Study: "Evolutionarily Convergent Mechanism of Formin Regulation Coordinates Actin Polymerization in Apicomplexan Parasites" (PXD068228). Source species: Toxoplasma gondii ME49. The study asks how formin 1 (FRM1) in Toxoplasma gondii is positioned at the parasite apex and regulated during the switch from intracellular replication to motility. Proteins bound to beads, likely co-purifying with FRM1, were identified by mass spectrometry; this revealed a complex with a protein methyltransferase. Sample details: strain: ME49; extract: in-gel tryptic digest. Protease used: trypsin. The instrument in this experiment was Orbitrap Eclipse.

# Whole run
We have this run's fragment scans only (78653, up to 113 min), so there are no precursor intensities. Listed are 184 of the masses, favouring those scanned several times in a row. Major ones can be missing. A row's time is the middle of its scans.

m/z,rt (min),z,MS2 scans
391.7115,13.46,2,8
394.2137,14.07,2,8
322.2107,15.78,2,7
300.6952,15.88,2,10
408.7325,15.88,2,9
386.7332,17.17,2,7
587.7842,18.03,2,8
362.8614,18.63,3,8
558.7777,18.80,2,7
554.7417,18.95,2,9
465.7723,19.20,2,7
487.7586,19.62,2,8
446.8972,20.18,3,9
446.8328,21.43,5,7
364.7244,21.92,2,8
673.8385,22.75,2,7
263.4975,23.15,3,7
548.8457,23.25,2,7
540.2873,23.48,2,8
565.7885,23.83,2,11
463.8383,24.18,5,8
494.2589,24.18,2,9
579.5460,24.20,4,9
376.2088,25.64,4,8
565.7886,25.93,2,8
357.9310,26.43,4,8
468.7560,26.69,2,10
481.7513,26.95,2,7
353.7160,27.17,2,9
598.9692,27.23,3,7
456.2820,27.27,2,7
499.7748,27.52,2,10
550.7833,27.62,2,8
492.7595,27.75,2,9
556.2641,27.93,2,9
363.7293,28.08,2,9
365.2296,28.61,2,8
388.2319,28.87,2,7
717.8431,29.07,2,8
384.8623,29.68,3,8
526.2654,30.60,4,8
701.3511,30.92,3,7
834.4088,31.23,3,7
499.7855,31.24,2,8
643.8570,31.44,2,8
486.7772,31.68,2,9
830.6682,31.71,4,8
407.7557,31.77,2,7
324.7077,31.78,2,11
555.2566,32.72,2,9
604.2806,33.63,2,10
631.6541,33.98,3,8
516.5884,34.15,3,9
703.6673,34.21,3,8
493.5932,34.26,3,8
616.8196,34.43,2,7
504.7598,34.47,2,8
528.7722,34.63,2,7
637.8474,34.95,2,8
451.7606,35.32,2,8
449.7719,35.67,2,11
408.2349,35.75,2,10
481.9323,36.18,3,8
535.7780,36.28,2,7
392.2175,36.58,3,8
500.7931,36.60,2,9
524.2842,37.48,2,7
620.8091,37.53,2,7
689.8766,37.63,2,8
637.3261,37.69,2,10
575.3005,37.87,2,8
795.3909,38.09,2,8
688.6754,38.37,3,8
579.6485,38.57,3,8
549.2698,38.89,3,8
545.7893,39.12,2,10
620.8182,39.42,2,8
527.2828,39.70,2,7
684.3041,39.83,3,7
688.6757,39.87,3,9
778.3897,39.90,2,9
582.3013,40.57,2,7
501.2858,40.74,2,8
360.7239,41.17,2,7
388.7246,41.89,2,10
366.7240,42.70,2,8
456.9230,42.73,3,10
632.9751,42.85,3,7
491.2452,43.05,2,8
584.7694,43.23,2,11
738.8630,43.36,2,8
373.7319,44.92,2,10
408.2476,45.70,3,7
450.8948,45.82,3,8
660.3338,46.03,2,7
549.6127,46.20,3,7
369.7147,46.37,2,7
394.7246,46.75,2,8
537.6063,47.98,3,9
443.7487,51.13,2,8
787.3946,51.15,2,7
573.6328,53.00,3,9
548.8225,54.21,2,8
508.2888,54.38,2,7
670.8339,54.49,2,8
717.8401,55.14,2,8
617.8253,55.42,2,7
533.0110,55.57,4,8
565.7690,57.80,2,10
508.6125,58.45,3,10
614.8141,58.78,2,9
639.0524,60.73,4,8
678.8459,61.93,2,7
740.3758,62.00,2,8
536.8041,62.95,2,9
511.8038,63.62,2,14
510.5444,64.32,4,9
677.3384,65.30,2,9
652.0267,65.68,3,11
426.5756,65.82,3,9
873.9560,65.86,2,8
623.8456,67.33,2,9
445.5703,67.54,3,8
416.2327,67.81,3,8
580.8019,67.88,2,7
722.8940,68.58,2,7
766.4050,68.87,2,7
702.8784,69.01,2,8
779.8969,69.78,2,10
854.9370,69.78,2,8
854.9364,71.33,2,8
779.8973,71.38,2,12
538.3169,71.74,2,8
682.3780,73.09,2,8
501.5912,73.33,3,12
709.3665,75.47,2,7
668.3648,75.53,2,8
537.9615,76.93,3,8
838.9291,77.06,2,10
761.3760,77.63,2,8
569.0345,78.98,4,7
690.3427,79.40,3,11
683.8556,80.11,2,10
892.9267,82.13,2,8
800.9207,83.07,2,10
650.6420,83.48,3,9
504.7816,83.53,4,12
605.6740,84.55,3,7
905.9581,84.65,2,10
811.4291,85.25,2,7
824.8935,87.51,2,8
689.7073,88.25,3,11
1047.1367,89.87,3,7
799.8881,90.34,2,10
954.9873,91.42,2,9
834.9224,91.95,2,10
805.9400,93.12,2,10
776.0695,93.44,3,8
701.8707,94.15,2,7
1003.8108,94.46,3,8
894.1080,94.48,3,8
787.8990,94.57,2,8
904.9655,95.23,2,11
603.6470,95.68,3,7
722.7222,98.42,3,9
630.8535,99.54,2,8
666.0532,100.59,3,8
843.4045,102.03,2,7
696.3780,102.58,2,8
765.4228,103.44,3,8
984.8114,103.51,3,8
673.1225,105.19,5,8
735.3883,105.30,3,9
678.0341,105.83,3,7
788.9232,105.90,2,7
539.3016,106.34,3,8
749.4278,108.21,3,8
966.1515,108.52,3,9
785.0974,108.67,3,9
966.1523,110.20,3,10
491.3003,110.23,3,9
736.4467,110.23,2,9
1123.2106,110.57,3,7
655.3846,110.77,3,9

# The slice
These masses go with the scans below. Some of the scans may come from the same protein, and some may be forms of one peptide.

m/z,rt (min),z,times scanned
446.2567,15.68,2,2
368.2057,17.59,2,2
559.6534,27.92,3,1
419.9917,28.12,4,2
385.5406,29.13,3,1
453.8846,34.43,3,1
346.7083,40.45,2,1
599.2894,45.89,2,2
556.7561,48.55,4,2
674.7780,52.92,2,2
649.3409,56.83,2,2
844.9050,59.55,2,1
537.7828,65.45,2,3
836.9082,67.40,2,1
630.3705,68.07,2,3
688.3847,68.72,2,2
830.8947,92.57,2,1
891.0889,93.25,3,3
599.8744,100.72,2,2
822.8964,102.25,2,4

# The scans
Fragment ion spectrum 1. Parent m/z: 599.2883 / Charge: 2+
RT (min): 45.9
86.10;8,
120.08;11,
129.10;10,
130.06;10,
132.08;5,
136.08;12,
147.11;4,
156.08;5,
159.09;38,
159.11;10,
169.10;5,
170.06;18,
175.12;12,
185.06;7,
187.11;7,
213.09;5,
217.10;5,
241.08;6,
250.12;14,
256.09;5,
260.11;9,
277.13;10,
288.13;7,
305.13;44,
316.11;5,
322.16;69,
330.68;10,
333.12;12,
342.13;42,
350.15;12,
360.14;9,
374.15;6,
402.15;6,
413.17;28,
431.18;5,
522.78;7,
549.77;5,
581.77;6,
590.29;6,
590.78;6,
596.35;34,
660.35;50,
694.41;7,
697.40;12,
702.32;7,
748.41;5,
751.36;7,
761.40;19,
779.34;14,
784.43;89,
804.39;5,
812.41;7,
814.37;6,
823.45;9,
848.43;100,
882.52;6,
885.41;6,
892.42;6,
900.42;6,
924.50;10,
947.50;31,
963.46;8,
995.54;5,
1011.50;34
Possible identities:
- WYSTPM(+15.99)QLR | near certain
From: Uncharacterized protein (TGME49_291880, S8EXB5)
Fragment annotation: 86.10 (immonium L/I) | 136.08 (immonium Y) | 159.09 (immonium W) | 175.12 (y1) | 322.16 (a2) | 330.68 (y5 2+) | 350.15 (b2) | 590.29 (precursor-H2O 2+) | 590.78 (precursor-NH3 2+) | 596.35 (y5-CH4SO) | 660.35 (y5) | 697.40 (y6-CH4SO) | 761.40 (y6) | 784.43 (y7-CH4SO) | 848.43 (y7) | 947.50 (y8-CH4SO) | 1011.50 (y8)

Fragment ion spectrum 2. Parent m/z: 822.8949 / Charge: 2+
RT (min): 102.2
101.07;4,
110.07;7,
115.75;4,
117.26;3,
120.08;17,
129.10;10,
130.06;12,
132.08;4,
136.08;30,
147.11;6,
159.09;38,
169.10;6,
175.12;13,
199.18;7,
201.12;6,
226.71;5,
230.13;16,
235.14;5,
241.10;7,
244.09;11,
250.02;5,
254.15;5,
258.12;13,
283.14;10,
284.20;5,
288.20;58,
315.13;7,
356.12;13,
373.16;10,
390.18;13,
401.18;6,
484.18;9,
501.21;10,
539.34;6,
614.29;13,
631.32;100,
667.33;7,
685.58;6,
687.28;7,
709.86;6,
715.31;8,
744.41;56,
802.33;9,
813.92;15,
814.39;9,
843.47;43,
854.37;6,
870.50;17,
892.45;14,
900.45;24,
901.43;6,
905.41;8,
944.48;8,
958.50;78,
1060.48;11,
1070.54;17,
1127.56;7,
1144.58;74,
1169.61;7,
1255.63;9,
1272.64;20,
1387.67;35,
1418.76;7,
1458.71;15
Possible identities:
- WADQWDVLPMDLR | near certain
From: Uncharacterized protein (TGME49_291880, S8EXB5)
Fragment annotation: 101.07 (immonium Q) | 159.09 (immonium W) | 175.12 (y1) | 230.13 (a2) | 244.09 (int DQ) | 258.12 (b2) | 288.20 (y2) | 373.16 (b3) | 401.18 (int WDV) | 484.18 (b4-NH3) | 501.21 (b4) | 614.29 (y5-NH3) | 631.32 (y5) | 744.41 (y6) | 814.39 (precursor-NH3 2+) | 843.47 (y7) | 958.50 (y8) | 1127.56 (y9-NH3) | 1144.58 (y9) | 1272.64 (y10) | 1387.67 (y11) | 1458.71 (y12)

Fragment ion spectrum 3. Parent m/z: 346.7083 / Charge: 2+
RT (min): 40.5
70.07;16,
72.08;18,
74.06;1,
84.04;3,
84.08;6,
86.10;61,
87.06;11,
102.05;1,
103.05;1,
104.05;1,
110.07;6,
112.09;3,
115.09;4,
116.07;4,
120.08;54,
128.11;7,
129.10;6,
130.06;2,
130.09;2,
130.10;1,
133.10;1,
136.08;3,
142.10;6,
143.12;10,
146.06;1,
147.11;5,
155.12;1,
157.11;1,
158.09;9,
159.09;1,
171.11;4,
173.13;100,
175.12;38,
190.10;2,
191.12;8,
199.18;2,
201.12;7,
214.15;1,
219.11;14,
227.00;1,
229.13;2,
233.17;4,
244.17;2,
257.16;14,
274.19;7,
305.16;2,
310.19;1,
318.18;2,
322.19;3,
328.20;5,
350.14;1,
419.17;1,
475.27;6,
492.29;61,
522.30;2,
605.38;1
Possible identities: no confident match

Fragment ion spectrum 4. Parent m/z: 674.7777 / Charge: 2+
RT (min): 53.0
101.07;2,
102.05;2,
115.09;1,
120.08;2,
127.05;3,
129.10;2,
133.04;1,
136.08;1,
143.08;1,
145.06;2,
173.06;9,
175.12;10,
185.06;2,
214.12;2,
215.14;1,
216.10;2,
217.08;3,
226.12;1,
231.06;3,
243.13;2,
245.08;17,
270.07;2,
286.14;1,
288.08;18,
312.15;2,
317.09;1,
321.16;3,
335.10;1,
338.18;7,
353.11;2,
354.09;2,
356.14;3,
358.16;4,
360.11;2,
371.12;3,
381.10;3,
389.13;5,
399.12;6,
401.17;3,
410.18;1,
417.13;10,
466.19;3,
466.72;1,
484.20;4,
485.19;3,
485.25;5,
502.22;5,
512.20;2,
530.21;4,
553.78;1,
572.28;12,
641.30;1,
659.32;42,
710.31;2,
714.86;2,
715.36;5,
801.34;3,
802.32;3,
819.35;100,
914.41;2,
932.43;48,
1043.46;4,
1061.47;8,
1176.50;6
Possible identities:
- GDDELC(+57.02)SSFYR | near certain
From: Uncharacterized protein (TGME49_291880, S8EXB5)
Fragment annotation: 102.05 (immonium E) | 120.08 (immonium F) | 133.04 (immonium C(cam)) | 136.08 (immonium Y) | 145.06 (a2) | 173.06 (b2) | 175.12 (y1) | 215.14 (int EL-CO) | 217.08 (int DE-CO) | 231.06 (int DD) | 243.13 (int EL) | 245.08 (int DE) | 270.07 (b3-H2O) | 288.08 (b3) | 317.09 (int C(+57.02)SS-H2O) | 321.16 (y2-NH3) | 335.10 (int C(+57.02)SS) | 338.18 (y2) | 358.16 (int DEL) | 360.11 (int DDE) | 389.13 (a4) | 399.12 (b4-H2O) | 401.17 (y6-H2O 2+) | 410.18 (y6 2+) | 417.13 (b4) | 466.72 (y7 2+) | 485.25 (y3) | 502.22 (a5) | 512.20 (b5-H2O) | 530.21 (b5) | 572.28 (y4) | 641.30 (y5-H2O) | 659.32 (y5) | 801.34 (y6-H2O) | 802.32 (y6-NH3) | 819.35 (y6) | 914.41 (y7-H2O) | 932.43 (y7) | 1043.46 (y8-H2O) | 1061.47 (y8) | 1176.50 (y9)

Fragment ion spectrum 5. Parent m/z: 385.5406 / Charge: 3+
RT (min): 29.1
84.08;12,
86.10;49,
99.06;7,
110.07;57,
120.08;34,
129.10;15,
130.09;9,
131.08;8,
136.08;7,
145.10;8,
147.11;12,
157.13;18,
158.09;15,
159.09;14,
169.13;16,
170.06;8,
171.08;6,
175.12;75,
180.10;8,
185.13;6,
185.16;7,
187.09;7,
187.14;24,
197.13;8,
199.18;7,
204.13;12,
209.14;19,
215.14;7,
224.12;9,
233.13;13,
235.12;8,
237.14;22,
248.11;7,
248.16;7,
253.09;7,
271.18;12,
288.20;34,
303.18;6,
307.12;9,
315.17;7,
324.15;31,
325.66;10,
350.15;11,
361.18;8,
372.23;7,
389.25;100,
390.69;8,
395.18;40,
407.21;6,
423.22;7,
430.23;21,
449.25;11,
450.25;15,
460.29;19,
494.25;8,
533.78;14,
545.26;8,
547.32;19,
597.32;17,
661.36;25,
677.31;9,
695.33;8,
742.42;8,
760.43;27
Possible identities:
- AWHVNSATLR | near certain
From: Uncharacterized protein (TGME49_291880, S8EXB5)
Fragment annotation: 86.10 (immonium L/I) | 110.07 (immonium H) | 158.09 (y1-NH3) | 159.09 (immonium W) | 175.12 (y1) | 187.14 (int TL-CO) | 197.13 (int TL-H2O) | 209.14 (int HV-CO) | 215.14 (int TL) | 237.14 (int HV) | 271.18 (y2-NH3) | 288.20 (y2) | 324.15 (int WH) | 372.23 (y3-NH3) | 389.25 (y3) | 395.18 (b3) | 423.22 (int WHV) | 449.25 (y8 2+) | 460.29 (y4) | 494.25 (b4) | 533.78 (y9-NH3 2+) | 547.32 (y5) | 661.36 (y6) | 677.31 (b6-H2O) | 695.33 (b6) | 742.42 (y7-H2O) | 760.43 (y7)

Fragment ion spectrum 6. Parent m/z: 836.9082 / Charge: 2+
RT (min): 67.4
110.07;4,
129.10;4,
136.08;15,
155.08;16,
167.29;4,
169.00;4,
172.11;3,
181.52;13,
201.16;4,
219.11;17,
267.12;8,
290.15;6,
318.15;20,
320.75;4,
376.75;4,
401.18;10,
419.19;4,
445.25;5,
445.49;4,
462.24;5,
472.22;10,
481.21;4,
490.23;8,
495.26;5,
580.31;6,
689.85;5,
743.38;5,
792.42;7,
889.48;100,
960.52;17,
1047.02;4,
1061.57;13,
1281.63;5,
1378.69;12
Possible identities:
- YMPGYTAPPSLNAYK | near certain
From: Uncharacterized protein (TGME49_291880, S8EXB5)
Fragment annotation: 129.10 (y1-H2O) | 136.08 (immonium Y) | 155.08 (int PG) | 267.12 (a2) | 318.15 (int PGY) | 419.19 (int PGYT) | 445.25 (y8 2+) | 462.24 (int LNAY) | 490.23 (int PGYTA) | 495.26 (y4) | 580.31 (int PPSLNA) | 689.85 (y13 2+) | 792.42 (y7) | 889.48 (y8) | 960.52 (y9) | 1061.57 (y10) | 1281.63 (y12) | 1378.69 (y13)

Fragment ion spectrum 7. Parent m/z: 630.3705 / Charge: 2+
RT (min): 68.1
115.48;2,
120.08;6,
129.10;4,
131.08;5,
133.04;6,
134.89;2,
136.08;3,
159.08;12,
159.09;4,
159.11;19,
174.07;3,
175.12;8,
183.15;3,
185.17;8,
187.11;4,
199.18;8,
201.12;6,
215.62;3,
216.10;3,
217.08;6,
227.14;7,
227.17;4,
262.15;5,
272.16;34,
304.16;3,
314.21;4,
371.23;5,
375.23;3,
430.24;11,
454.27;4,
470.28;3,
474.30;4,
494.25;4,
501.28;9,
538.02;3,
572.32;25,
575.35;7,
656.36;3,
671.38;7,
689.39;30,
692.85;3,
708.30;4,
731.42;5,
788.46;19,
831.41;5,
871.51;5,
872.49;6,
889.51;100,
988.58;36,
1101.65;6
Possible identities:
- SALVTVNTVLSR | near certain
From: Serine/threonine-protein phosphatase (TGME49_251850, S8GAA8)
Fragment annotation: 131.08 (a2) | 159.08 (b2) | 175.12 (y1) | 201.12 (int VT) | 216.10 (int NT) | 262.15 (y2) | 272.16 (b3) | 314.21 (int LVT) | 371.23 (b4) | 375.23 (y3) | 454.27 (b5-H2O) | 474.30 (y4) | 575.35 (y5) | 671.38 (y6-H2O) | 689.39 (y6) | 788.46 (y7) | 871.51 (y8-H2O) | 872.49 (y8-NH3) | 889.51 (y8) | 988.58 (y9) | 1101.65 (y10)

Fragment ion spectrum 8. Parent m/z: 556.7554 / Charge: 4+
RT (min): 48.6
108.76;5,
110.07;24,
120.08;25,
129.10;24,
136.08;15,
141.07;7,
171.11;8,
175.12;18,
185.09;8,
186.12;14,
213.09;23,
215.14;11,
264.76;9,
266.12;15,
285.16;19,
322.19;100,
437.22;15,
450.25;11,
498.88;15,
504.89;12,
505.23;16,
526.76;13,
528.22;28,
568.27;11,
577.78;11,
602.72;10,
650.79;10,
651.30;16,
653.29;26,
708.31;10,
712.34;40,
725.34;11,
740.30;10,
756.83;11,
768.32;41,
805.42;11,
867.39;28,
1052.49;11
Possible identities:
- ALHQFDPDM(+15.99)TGKVDSEDFR | near certain
From: Serine/threonine-protein phosphatase (TGME49_251850, S8GAA8)
Fragment annotation: 110.07 (immonium H) | 120.08 (immonium F) | 175.12 (y1) | 185.09 (int DP-CO) | 186.12 (int GK) | 213.09 (int DP) | 266.12 (int HQ) | 322.19 (b3) | 437.22 (y3) | 450.25 (b4) | 504.89 (y13 3+) | 505.23 (y13 3+ isotope) | 526.76 (y9 2+) | 528.22 (int HQFD) | 568.27 (y10-H2O 2+) | 650.79 (y11 2+) | 651.30 (y11 2+ isotope) | 653.29 (y5) | 708.31 (y12 2+) | 712.34 (b6) | 756.83 (y13 2+) | 768.32 (y6) | 867.39 (y7) | 1052.49 (y9)

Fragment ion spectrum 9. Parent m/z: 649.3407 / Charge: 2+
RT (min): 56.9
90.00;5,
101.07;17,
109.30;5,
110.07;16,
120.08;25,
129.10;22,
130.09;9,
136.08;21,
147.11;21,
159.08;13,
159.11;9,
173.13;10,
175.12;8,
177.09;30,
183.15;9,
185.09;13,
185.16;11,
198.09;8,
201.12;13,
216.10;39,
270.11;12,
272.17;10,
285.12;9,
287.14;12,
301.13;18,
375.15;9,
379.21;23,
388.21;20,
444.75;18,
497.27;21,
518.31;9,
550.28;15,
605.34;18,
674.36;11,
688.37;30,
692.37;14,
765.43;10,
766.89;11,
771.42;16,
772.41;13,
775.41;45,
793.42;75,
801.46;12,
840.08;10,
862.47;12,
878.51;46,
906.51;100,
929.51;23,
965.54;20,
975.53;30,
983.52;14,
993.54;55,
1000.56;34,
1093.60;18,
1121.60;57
Possible identities:
- RFTLSSTLSQSA | near certain
From: Serine/threonine-protein phosphatase (TGME49_251850, S8GAA8)
Fragment annotation: 101.07 (immonium Q) | 120.08 (immonium F) | 159.08 (y2-H2O) | 173.13 (int LS-CO) | 177.09 (y2) | 198.09 (int SQ-H2O) | 201.12 (int LS) | 216.10 (int SQ) | 287.14 (y3-H2O) | 375.15 (y4-NH3) | 388.21 (b7-H2O 2+) | 444.75 (b8-H2O 2+) | 497.27 (b9 2+) | 518.31 (b4) | 605.34 (b5) | 674.36 (b6-H2O) | 692.37 (b6) | 765.43 (a7) | 775.41 (b7-H2O) | 793.42 (b7) | 878.51 (a8) | 906.51 (b8) | 965.54 (a9) | 975.53 (b9-H2O) | 993.54 (b9) | 1093.60 (a10) | 1121.60 (b10)

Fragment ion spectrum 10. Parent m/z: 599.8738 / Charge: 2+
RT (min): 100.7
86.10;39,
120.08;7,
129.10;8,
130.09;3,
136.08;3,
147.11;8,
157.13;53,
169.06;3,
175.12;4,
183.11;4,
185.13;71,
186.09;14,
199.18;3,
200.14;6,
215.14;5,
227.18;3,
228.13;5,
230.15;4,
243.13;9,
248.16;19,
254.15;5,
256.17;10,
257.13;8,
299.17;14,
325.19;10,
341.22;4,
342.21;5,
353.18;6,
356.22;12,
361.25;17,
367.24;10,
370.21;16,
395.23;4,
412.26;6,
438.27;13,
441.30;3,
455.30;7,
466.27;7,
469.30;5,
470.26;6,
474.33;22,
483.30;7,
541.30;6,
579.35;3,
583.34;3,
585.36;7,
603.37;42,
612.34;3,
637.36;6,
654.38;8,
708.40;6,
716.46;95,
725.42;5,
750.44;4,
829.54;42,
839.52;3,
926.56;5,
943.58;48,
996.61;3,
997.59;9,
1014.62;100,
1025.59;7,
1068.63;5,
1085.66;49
Possible identities:
- LAANLLELLTK | near certain
From: Uncharacterized protein (TGME49_291880, S8EXB5)
Fragment annotation: 86.10 (immonium L/I) | 129.10 (y1-H2O) | 130.09 (y1-NH3) | 147.11 (y1) | 157.13 (a2) | 185.13 (b2) | 186.09 (int AN) | 199.18 (int LL-CO) | 200.14 (int NL-CO) | 215.14 (int LT) | 227.18 (int LL) | 228.13 (int NL) | 230.15 (y2-H2O) | 243.13 (int LE) | 248.16 (y2) | 256.17 (b3) | 257.13 (int AAN) | 299.17 (int ANL) | 341.22 (int NLL) | 342.21 (a4) | 353.18 (b4-NH3) | 356.22 (int LLE) | 361.25 (y3) | 370.21 (b4) | 412.26 (int ANLL) | 455.30 (a5) | 466.27 (b5-NH3) | 469.30 (int LLEL) | 470.26 (int NLLE) | 474.33 (y4) | 483.30 (b5) | 579.35 (b6-NH3) | 585.36 (y5-H2O) | 603.37 (y5) | 708.40 (b7-NH3) | 716.46 (y6) | 725.42 (b7) | 829.54 (y7) | 926.56 (y8-NH3) | 943.58 (y8) | 996.61 (y9-H2O) | 997.59 (y9-NH3) | 1014.62 (y9) | 1068.63 (y10-NH3) | 1085.66 (y10)

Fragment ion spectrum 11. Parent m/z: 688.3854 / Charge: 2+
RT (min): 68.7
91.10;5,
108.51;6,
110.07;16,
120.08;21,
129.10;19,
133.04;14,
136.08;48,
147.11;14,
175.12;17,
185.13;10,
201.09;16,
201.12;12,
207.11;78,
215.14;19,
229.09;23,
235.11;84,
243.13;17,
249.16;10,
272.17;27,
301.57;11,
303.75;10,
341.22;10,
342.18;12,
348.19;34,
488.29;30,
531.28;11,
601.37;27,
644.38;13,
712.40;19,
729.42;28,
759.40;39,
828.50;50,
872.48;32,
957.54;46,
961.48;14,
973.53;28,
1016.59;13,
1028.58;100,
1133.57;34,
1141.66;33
Possible identities:
- AYIAEVQLNNLK | near certain
From: Uncharacterized protein (TGME49_291880, S8EXB5)
Fragment annotation: 129.10 (y1-H2O) | 136.08 (immonium Y) | 147.11 (y1) | 185.13 (int IA) | 201.09 (int AE) | 207.11 (a2) | 229.09 (int NN) | 235.11 (b2) | 341.22 (int VQL) | 342.18 (int LNN) | 348.19 (b3) | 488.29 (y4) | 601.37 (y5) | 712.40 (y6-NH3) | 729.42 (y6) | 828.50 (y7) | 957.54 (y8) | 1028.58 (y9) | 1141.66 (y10)

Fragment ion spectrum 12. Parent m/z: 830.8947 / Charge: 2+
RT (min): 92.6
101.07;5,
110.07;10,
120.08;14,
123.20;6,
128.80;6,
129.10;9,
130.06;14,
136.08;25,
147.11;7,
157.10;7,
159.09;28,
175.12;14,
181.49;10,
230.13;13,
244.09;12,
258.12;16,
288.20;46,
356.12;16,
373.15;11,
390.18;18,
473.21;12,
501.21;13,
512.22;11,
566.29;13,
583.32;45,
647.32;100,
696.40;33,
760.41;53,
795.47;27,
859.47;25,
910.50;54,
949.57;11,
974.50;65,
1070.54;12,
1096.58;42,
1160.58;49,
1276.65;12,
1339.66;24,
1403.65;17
Relative to scan 2, the neutral mass is about 16.00 Da heavier. The peaks in common include scan 2's b2, b3, b4, y1 and y2. Moved by the same mass: that scan's y5 to 647.32, y6 to 760.41, y7 to 859.47, y8 to 974.50, y9 to 1160.58.
Possible identities:
- WADQWDVLPM(+15.99)DLR | near certain
From: Uncharacterized protein (TGME49_291880, S8EXB5)
Fragment annotation: 101.07 (immonium Q) | 159.09 (immonium W) | 175.12 (y1) | 230.13 (a2) | 244.09 (int DQ) | 258.12 (b2) | 288.20 (y2) | 373.15 (b3) | 473.21 (a4) | 501.21 (b4) | 583.32 (y5-CH4SO) | 647.32 (y5) | 696.40 (y6-CH4SO) | 760.41 (y6) | 795.47 (y7-CH4SO) | 859.47 (y7) | 910.50 (y8-CH4SO) | 974.50 (y8) | 1096.58 (y9-CH4SO) | 1160.58 (y9)

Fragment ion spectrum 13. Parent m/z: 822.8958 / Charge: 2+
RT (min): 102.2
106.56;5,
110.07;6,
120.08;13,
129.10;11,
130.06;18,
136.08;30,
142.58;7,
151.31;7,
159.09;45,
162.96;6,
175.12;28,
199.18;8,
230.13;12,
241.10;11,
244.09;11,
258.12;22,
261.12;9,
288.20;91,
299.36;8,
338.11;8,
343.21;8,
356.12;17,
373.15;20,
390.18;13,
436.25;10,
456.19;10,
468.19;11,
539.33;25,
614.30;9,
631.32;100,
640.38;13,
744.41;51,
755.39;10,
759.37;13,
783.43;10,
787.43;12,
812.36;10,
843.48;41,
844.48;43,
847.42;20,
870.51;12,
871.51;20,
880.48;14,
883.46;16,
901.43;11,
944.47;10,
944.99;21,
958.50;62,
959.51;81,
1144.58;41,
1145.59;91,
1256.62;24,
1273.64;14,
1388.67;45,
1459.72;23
The same precursor as scan 2 and at about the same time. The peaks in common include scan 2's b3, y1, y2, y5, y6, y7, y8 and y9.
Possible identities:
- WADQWDVLPMDLR | near certain
From: Uncharacterized protein (TGME49_291880, S8EXB5)
Fragment annotation: 159.09 (immonium W) | 175.12 (y1) | 230.13 (a2) | 244.09 (int DQ) | 258.12 (b2) | 288.20 (y2) | 373.15 (b3) | 614.30 (y5-NH3) | 631.32 (y5) | 744.41 (y6) | 843.48 (y7) | 844.48 (y7 isotope) | 958.50 (y8) | 1144.58 (y9)

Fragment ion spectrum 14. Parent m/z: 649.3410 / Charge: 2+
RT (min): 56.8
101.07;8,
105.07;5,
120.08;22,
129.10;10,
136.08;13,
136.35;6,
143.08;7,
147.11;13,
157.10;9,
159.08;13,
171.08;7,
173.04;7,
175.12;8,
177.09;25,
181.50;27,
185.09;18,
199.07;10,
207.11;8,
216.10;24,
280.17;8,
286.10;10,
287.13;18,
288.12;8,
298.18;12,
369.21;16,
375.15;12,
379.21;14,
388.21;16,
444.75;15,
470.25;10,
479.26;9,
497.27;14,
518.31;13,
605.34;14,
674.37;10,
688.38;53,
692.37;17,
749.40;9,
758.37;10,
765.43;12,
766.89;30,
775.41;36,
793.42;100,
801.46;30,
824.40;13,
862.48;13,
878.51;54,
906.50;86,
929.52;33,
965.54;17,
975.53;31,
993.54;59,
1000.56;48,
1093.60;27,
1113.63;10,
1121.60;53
The same precursor as scan 9 and at about the same time. The peaks in common include scan 9's b5, b6, b7, b8, b9, b9 2+, b10 and y2.
Possible identities:
- RFTLSSTLSQSA | near certain
From: Serine/threonine-protein phosphatase (TGME49_251850, S8GAA8)
Fragment annotation: 101.07 (immonium Q) | 120.08 (immonium F) | 159.08 (y2-H2O) | 177.09 (y2) | 216.10 (int SQ) | 287.13 (y3-H2O) | 288.12 (y3-NH3) | 375.15 (y4-NH3) | 388.21 (b7-H2O 2+) | 444.75 (b8-H2O 2+) | 497.27 (b9 2+) | 518.31 (b4) | 605.34 (b5) | 674.37 (b6-H2O) | 692.37 (b6) | 765.43 (a7) | 775.41 (b7-H2O) | 793.42 (b7) | 878.51 (a8) | 906.50 (b8) | 965.54 (a9) | 975.53 (b9-H2O) | 993.54 (b9) | 1093.60 (a10) | 1121.60 (b10)

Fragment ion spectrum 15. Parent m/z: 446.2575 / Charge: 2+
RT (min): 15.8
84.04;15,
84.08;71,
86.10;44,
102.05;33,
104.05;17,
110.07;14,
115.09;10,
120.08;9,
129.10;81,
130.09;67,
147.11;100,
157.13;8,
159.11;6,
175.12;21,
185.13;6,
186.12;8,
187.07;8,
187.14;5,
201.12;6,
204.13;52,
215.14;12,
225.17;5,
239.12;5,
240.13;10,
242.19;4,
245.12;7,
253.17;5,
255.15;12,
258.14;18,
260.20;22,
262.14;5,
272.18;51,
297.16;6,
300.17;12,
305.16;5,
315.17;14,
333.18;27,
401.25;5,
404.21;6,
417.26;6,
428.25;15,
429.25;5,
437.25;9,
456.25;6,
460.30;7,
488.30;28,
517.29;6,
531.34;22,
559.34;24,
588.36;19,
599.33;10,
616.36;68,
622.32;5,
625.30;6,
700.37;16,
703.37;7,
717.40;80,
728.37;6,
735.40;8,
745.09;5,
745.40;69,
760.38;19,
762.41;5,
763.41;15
Possible identities:
- RLFAAGEK | near certain
From: Uncharacterized protein (TGME49_291880, S8EXB5)
Fragment annotation: 84.04 (immonium E-H2O) | 84.08 (immonium K-NH3) | 86.10 (immonium L/I) | 102.05 (immonium E) | 120.08 (immonium F) | 129.10 (y1-H2O) | 130.09 (y1-NH3) | 147.11 (y1) | 187.07 (int GE) | 253.17 (b2-NH3) | 258.14 (y2-H2O) | 300.17 (b6-NH3 2+) | 315.17 (y3-H2O) | 333.18 (y3) | 404.21 (y4) | 417.26 (b3) | 437.25 (precursor-H2O 2+) | 460.30 (a4) | 488.30 (b4) | 531.34 (a5) | 559.34 (b5) | 588.36 (a6) | 599.33 (b6-NH3) | 616.36 (b6) | 622.32 (y6) | 717.40 (a7) | 728.37 (b7-NH3) | 735.40 (y7) | 745.40 (b7)

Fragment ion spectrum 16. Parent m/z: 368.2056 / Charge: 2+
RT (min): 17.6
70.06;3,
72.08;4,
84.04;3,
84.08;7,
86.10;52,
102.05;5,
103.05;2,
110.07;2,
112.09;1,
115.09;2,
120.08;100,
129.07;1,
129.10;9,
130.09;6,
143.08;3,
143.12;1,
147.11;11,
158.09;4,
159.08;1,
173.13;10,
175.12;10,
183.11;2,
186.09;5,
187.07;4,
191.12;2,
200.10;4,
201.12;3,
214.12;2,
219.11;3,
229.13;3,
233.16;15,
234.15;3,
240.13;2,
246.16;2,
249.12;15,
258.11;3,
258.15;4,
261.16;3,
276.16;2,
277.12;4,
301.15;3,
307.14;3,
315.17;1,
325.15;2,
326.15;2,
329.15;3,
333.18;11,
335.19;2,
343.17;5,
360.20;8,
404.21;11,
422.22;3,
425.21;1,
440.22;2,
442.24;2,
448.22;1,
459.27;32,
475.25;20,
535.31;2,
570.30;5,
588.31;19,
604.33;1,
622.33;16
Relative to scan 15, the neutral mass is about 156.10 Da lighter. Recurring here: that scan's y1, y3, y4 and y6. Shifted by that mass: that scan's b3 to 261.16 (b2 here).
Possible identities:
- LFAAGEK | near certain
From: Uncharacterized protein (TGME49_291880, S8EXB5)
Fragment annotation: 84.04 (immonium E-H2O) | 84.08 (immonium K-NH3) | 86.10 (immonium L/I) | 102.05 (immonium E) | 115.09 (int AA-CO) | 120.08 (immonium F) | 129.07 (int AG) | 129.10 (y1-H2O) | 130.09 (y1-NH3) | 143.08 (int AA) | 147.11 (y1) | 159.08 (int GE-CO) | 187.07 (int GE) | 191.12 (int FA-CO) | 200.10 (int AAG) | 219.11 (int FA) | 233.16 (a2) | 258.11 (int AGE) | 258.15 (y2-H2O) | 261.16 (b2) | 276.16 (y2) | 315.17 (y3-H2O) | 329.15 (int AAGE) | 333.18 (y3) | 404.21 (y4) | 442.24 (b5-H2O) | 475.25 (y5) | 622.33 (y6)

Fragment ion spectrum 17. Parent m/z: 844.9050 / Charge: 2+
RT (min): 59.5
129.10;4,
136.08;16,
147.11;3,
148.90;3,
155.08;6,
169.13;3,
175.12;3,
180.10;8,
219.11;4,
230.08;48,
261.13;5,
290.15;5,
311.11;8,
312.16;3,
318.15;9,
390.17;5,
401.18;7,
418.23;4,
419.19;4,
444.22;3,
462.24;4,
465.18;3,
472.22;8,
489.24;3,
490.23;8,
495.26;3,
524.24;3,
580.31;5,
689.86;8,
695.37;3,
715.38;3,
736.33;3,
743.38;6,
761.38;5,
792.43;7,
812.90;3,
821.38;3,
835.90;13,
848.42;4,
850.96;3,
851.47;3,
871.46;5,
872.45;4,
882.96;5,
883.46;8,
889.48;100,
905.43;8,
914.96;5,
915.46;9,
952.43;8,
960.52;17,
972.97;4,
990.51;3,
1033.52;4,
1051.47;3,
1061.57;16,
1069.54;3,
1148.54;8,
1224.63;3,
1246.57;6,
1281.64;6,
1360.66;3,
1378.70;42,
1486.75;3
Relative to scan 6, the neutral mass is about 15.99 Da heavier. Recurring here: scan 6's y4, y7, y8, y9, y10, y13 and y13 2+.
Possible identities:
- YM(+15.99)PGYTAPPSLNAYK | near certain
From: Uncharacterized protein (TGME49_291880, S8EXB5)
Fragment annotation: 129.10 (y1-H2O) | 136.08 (immonium Y) | 147.11 (y1) | 155.08 (int PG) | 311.11 (b2) | 318.15 (int PGY) | 401.18 (b4-CH4SO) | 419.19 (int PGYT) | 462.24 (int LNAY) | 465.18 (b4) | 490.23 (int PGYTA) | 495.26 (y4) | 580.31 (int PPSLNA) | 689.86 (y13 2+) | 695.37 (y6) | 736.33 (b7-CH4SO) | 792.43 (y7) | 812.90 (precursor-CH4SO 2+) | 835.90 (precursor-H2O 2+) | 871.46 (y8-H2O) | 872.45 (y8-NH3) | 889.48 (y8) | 960.52 (y9) | 1061.57 (y10) | 1224.63 (y11) | 1378.70 (y13)

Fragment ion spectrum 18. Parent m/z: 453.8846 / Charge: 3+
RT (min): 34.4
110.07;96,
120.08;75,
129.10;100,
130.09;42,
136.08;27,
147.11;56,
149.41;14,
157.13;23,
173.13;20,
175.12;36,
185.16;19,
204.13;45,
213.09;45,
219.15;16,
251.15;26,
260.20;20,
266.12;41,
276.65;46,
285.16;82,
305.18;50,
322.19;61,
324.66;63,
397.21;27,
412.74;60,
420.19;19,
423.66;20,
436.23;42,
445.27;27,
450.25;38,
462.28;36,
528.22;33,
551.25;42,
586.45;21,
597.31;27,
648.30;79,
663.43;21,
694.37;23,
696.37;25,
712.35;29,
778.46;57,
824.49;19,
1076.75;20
Against scan 8, this peptide measures about 864.36 Da lighter. Shared peaks include that scan's b3, b4 and b6.
Possible identities:
- ALHQFDPDMTGK | near certain
From: Serine/threonine-protein phosphatase (TGME49_251850, S8GAA8)
Fragment annotation: 110.07 (immonium H) | 120.08 (immonium F) | 129.10 (y1-H2O) | 130.09 (y1-NH3) | 147.11 (y1) | 157.13 (a2) | 204.13 (y2) | 213.09 (int DP) | 251.15 (int LH) | 266.12 (int HQ) | 305.18 (y3) | 322.19 (b3) | 324.66 (y6 2+) | 436.23 (y4) | 450.25 (b4) | 528.22 (int HQFD) | 551.25 (y5) | 597.31 (b5) | 648.30 (y6) | 712.35 (b6)

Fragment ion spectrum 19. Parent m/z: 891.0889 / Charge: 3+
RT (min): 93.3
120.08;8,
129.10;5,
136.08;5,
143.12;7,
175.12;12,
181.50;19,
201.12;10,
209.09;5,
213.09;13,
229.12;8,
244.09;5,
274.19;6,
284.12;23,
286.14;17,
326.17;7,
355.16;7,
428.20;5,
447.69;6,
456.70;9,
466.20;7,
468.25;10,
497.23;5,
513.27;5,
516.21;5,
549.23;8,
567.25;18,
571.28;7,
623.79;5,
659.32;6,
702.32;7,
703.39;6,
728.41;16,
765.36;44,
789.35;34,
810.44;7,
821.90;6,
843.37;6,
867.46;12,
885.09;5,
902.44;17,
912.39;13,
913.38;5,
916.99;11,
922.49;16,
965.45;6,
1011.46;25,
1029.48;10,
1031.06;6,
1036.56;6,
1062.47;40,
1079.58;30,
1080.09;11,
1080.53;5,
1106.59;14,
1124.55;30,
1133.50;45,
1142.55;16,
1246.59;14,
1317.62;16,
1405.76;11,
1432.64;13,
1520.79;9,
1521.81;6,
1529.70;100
Possible identities:
- QPEQTC(+57.02)VSVIPDALAC(+57.02)LSMC(+57.02)HVR | near certain
From: Uncharacterized protein (TGME49_291880, S8EXB5)
Fragment annotation: 175.12 (y1) | 201.12 (int LS) | 209.09 (b2-NH3) | 213.09 (int PD) | 274.19 (y2) | 284.12 (int PDA) | 286.14 (y4 2+) | 326.17 (int IPD) | 355.16 (b3) | 466.20 (b4-NH3) | 468.25 (int PDALA) | 567.25 (y9 2+) | 571.28 (y4) | 623.79 (y10 2+) | 659.32 (y11 2+) | 702.32 (y5) | 765.36 (y13 2+) | 789.35 (y6) | 821.90 (y14 2+) | 843.37 (b7) | 885.09 (precursor-H2O 3+) | 902.44 (y7) | 912.39 (b8-H2O) | 913.38 (b8-NH3) | 1011.46 (b9-H2O) | 1029.48 (b9) | 1062.47 (y8) | 1124.55 (b10-H2O) | 1133.50 (y9) | 1142.55 (b10) | 1246.59 (y10) | 1317.62 (y11) | 1432.64 (y12) | 1529.70 (y13)

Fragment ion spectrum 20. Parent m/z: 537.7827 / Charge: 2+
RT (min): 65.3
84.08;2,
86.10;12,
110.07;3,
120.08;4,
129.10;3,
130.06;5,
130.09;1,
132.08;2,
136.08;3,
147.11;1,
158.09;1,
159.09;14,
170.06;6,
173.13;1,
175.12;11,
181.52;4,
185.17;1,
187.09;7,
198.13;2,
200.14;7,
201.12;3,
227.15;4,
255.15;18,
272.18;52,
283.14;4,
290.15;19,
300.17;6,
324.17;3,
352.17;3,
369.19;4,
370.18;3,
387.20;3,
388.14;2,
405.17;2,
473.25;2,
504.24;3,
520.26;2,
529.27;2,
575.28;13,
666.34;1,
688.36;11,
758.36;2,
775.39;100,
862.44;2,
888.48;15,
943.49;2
Possible identities:
- WISIAVDDR | near certain
From: Uncharacterized protein (TGME49_291880, S8EXB5)
Fragment annotation: 86.10 (immonium L/I) | 158.09 (y1-NH3) | 159.09 (immonium W) | 173.13 (int IS-CO) | 175.12 (y1) | 201.12 (int IS) | 272.18 (a2) | 290.15 (y2) | 300.17 (b2) | 369.19 (b3-H2O) | 387.20 (b3) | 388.14 (y3-NH3) | 405.17 (y3) | 504.24 (y4) | 529.27 (precursor-NH3 2+) | 575.28 (y5) | 688.36 (y6) | 758.36 (y7-NH3) | 775.39 (y7) | 888.48 (y8)

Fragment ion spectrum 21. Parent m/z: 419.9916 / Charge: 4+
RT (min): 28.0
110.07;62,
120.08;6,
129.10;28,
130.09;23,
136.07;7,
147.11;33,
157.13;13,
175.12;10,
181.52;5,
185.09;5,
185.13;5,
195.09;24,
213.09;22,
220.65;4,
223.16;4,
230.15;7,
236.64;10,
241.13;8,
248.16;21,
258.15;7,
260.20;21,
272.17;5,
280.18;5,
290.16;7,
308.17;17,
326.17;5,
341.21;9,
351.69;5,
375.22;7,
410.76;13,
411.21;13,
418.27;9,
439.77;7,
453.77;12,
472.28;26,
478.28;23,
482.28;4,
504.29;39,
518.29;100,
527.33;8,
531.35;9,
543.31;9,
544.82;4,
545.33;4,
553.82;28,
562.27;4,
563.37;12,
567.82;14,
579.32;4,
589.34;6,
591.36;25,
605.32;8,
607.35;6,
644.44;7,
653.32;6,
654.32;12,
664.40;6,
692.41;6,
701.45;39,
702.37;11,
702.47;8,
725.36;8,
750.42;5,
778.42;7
Possible identities:
- TRPIGRPAGEVAPDLK | near certain
From: Uncharacterized protein (TGME49_291880, S8EXB5)
Fragment annotation: 129.10 (y1-H2O) | 130.09 (y1-NH3) | 147.11 (y1) | 236.64 (y4 2+) | 241.13 (b2-NH3) | 258.15 (b2) | 260.20 (y2) | 326.17 (int PDL) | 341.21 (b6 2+) | 375.22 (y3) | 453.77 (b9 2+) | 472.28 (y4) | 518.29 (b10 2+) | 543.31 (y5) | 567.82 (b11 2+)

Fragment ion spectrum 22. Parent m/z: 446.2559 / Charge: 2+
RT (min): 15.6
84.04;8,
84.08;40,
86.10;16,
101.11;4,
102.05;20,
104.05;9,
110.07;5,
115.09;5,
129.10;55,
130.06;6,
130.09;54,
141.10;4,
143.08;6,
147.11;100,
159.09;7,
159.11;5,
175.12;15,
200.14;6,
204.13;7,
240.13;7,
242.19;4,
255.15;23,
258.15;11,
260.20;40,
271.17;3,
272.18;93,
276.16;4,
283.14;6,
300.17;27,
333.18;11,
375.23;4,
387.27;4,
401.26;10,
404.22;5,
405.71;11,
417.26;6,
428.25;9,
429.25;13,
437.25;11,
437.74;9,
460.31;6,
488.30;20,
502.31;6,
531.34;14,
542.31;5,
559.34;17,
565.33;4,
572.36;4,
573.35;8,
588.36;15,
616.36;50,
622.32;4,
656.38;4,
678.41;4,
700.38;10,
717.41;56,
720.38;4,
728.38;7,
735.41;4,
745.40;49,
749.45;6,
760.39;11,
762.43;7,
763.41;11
Same precursor as scan 15 and at about the same time. The peaks in common include scan 15's b5, b6, b7, y1, y3, y4, y6 and y7.
Possible identities:
- RLFAAGEK | near certain
From: Uncharacterized protein (TGME49_291880, S8EXB5)
Fragment annotation: 84.04 (immonium E-H2O) | 84.08 (immonium K-NH3) | 86.10 (immonium L/I) | 101.11 (immonium K) | 102.05 (immonium E) | 115.09 (int AA-CO) | 129.10 (y1-H2O) | 130.09 (y1-NH3) | 143.08 (int AA) | 147.11 (y1) | 258.15 (y2-H2O) | 276.16 (y2) | 300.17 (b6-NH3 2+) | 333.18 (y3) | 404.22 (y4) | 417.26 (b3) | 437.25 (precursor-H2O 2+) | 437.74 (precursor-NH3 2+) | 460.31 (a4) | 488.30 (b4) | 531.34 (a5) | 542.31 (b5-NH3) | 559.34 (b5) | 588.36 (a6) | 616.36 (b6) | 622.32 (y6) | 717.41 (a7) | 728.38 (b7-NH3) | 735.41 (y7) | 745.40 (b7)

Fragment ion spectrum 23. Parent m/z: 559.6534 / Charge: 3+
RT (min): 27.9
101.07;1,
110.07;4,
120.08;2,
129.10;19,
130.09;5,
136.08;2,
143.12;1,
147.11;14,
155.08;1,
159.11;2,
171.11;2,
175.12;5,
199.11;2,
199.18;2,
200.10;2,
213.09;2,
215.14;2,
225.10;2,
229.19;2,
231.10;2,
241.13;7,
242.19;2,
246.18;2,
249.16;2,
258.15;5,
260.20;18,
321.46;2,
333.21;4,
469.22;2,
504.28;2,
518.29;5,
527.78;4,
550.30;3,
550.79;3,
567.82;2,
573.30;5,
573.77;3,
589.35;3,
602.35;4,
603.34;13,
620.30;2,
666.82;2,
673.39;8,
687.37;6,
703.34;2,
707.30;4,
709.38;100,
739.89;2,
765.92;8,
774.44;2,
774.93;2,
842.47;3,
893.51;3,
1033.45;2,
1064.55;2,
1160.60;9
Same neutral mass as scan 21, in a different charge state and at about the same time. Shared peaks include scan 21's b2, b10 2+, b11 2+, y1 and y2.
Possible identities:
- TRPIGRPAGEVAPDLK | very likely
From: Uncharacterized protein (TGME49_291880, S8EXB5)
Fragment annotation: 129.10 (y1-H2O) | 130.09 (y1-NH3) | 143.12 (int IG-CO) | 147.11 (y1) | 171.11 (int IG) | 213.09 (int PD) | 241.13 (b2-NH3) | 242.19 (y2-H2O) | 258.15 (b2) | 260.20 (y2) | 518.29 (b10 2+) | 567.82 (b11 2+) | 603.34 (b12 2+) | 709.38 (b14 2+) | 765.92 (b15 2+)

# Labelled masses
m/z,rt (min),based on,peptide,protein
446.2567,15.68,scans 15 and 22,RLFAAGEK,Uncharacterized protein (S8EXB5)
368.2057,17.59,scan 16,LFAAGEK,Uncharacterized protein (S8EXB5)
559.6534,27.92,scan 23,TRPIGRPAGEVAPDLK,Uncharacterized protein (S8EXB5)
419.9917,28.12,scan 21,TRPIGRPAGEVAPDLK,Uncharacterized protein (S8EXB5)
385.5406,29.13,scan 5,AWHVNSATLR,Uncharacterized protein (S8EXB5)
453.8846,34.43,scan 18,ALHQFDPDMTGK,Serine/threonine-protein phosphatase (S8GAA8)
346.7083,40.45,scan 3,not assigned,-
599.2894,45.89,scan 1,WYSTPM(+15.99)QLR,Uncharacterized protein (S8EXB5)
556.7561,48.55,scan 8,ALHQFDPDM(+15.99)TGKVDSEDFR,Serine/threonine-protein phosphatase (S8GAA8)
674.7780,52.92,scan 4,GDDELC(+57.02)SSFYR,Uncharacterized protein (S8EXB5)
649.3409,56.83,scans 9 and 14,RFTLSSTLSQSA,Serine/threonine-protein phosphatase (S8GAA8)
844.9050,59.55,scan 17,YM(+15.99)PGYTAPPSLNAYK,Uncharacterized protein (S8EXB5)
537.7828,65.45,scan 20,WISIAVDDR,Uncharacterized protein (S8EXB5)
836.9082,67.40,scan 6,YMPGYTAPPSLNAYK,Uncharacterized protein (S8EXB5)
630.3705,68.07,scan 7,SALVTVNTVLSR,Serine/threonine-protein phosphatase (S8GAA8)
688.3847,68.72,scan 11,AYIAEVQLNNLK,Uncharacterized protein (S8EXB5)
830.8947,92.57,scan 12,WADQWDVLPM(+15.99)DLR,Uncharacterized protein (S8EXB5)
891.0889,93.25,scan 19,QPEQTC(+57.02)VSVIPDALAC(+57.02)LSMC(+57.02)HVR,Uncharacterized protein (S8EXB5)
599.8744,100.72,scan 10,LAANLLELLTK,Uncharacterized protein (S8EXB5)
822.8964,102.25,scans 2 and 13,WADQWDVLPMDLR,Uncharacterized protein (S8EXB5)

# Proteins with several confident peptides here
- Scans 1, 2, 4, 5, 6, 10, 11, 12, 13, 15, 16, 17, 19, 20, 21, 22 and 23: 12 peptides of Uncharacterized protein (TGME49_291880, S8EXB5). These scans cover residues 5-15, 39-63, 87-98, 119-152, 155-162, 183-198, 212-233 and 269-277 of its 783 residues.
- Scans 7, 8, 9, 14 and 18: 4 peptides of Serine/threonine-protein phosphatase (TGME49_251850, S8GAA8). These scans cover residues 911-941 and 1023-1034 of its 1034 residues.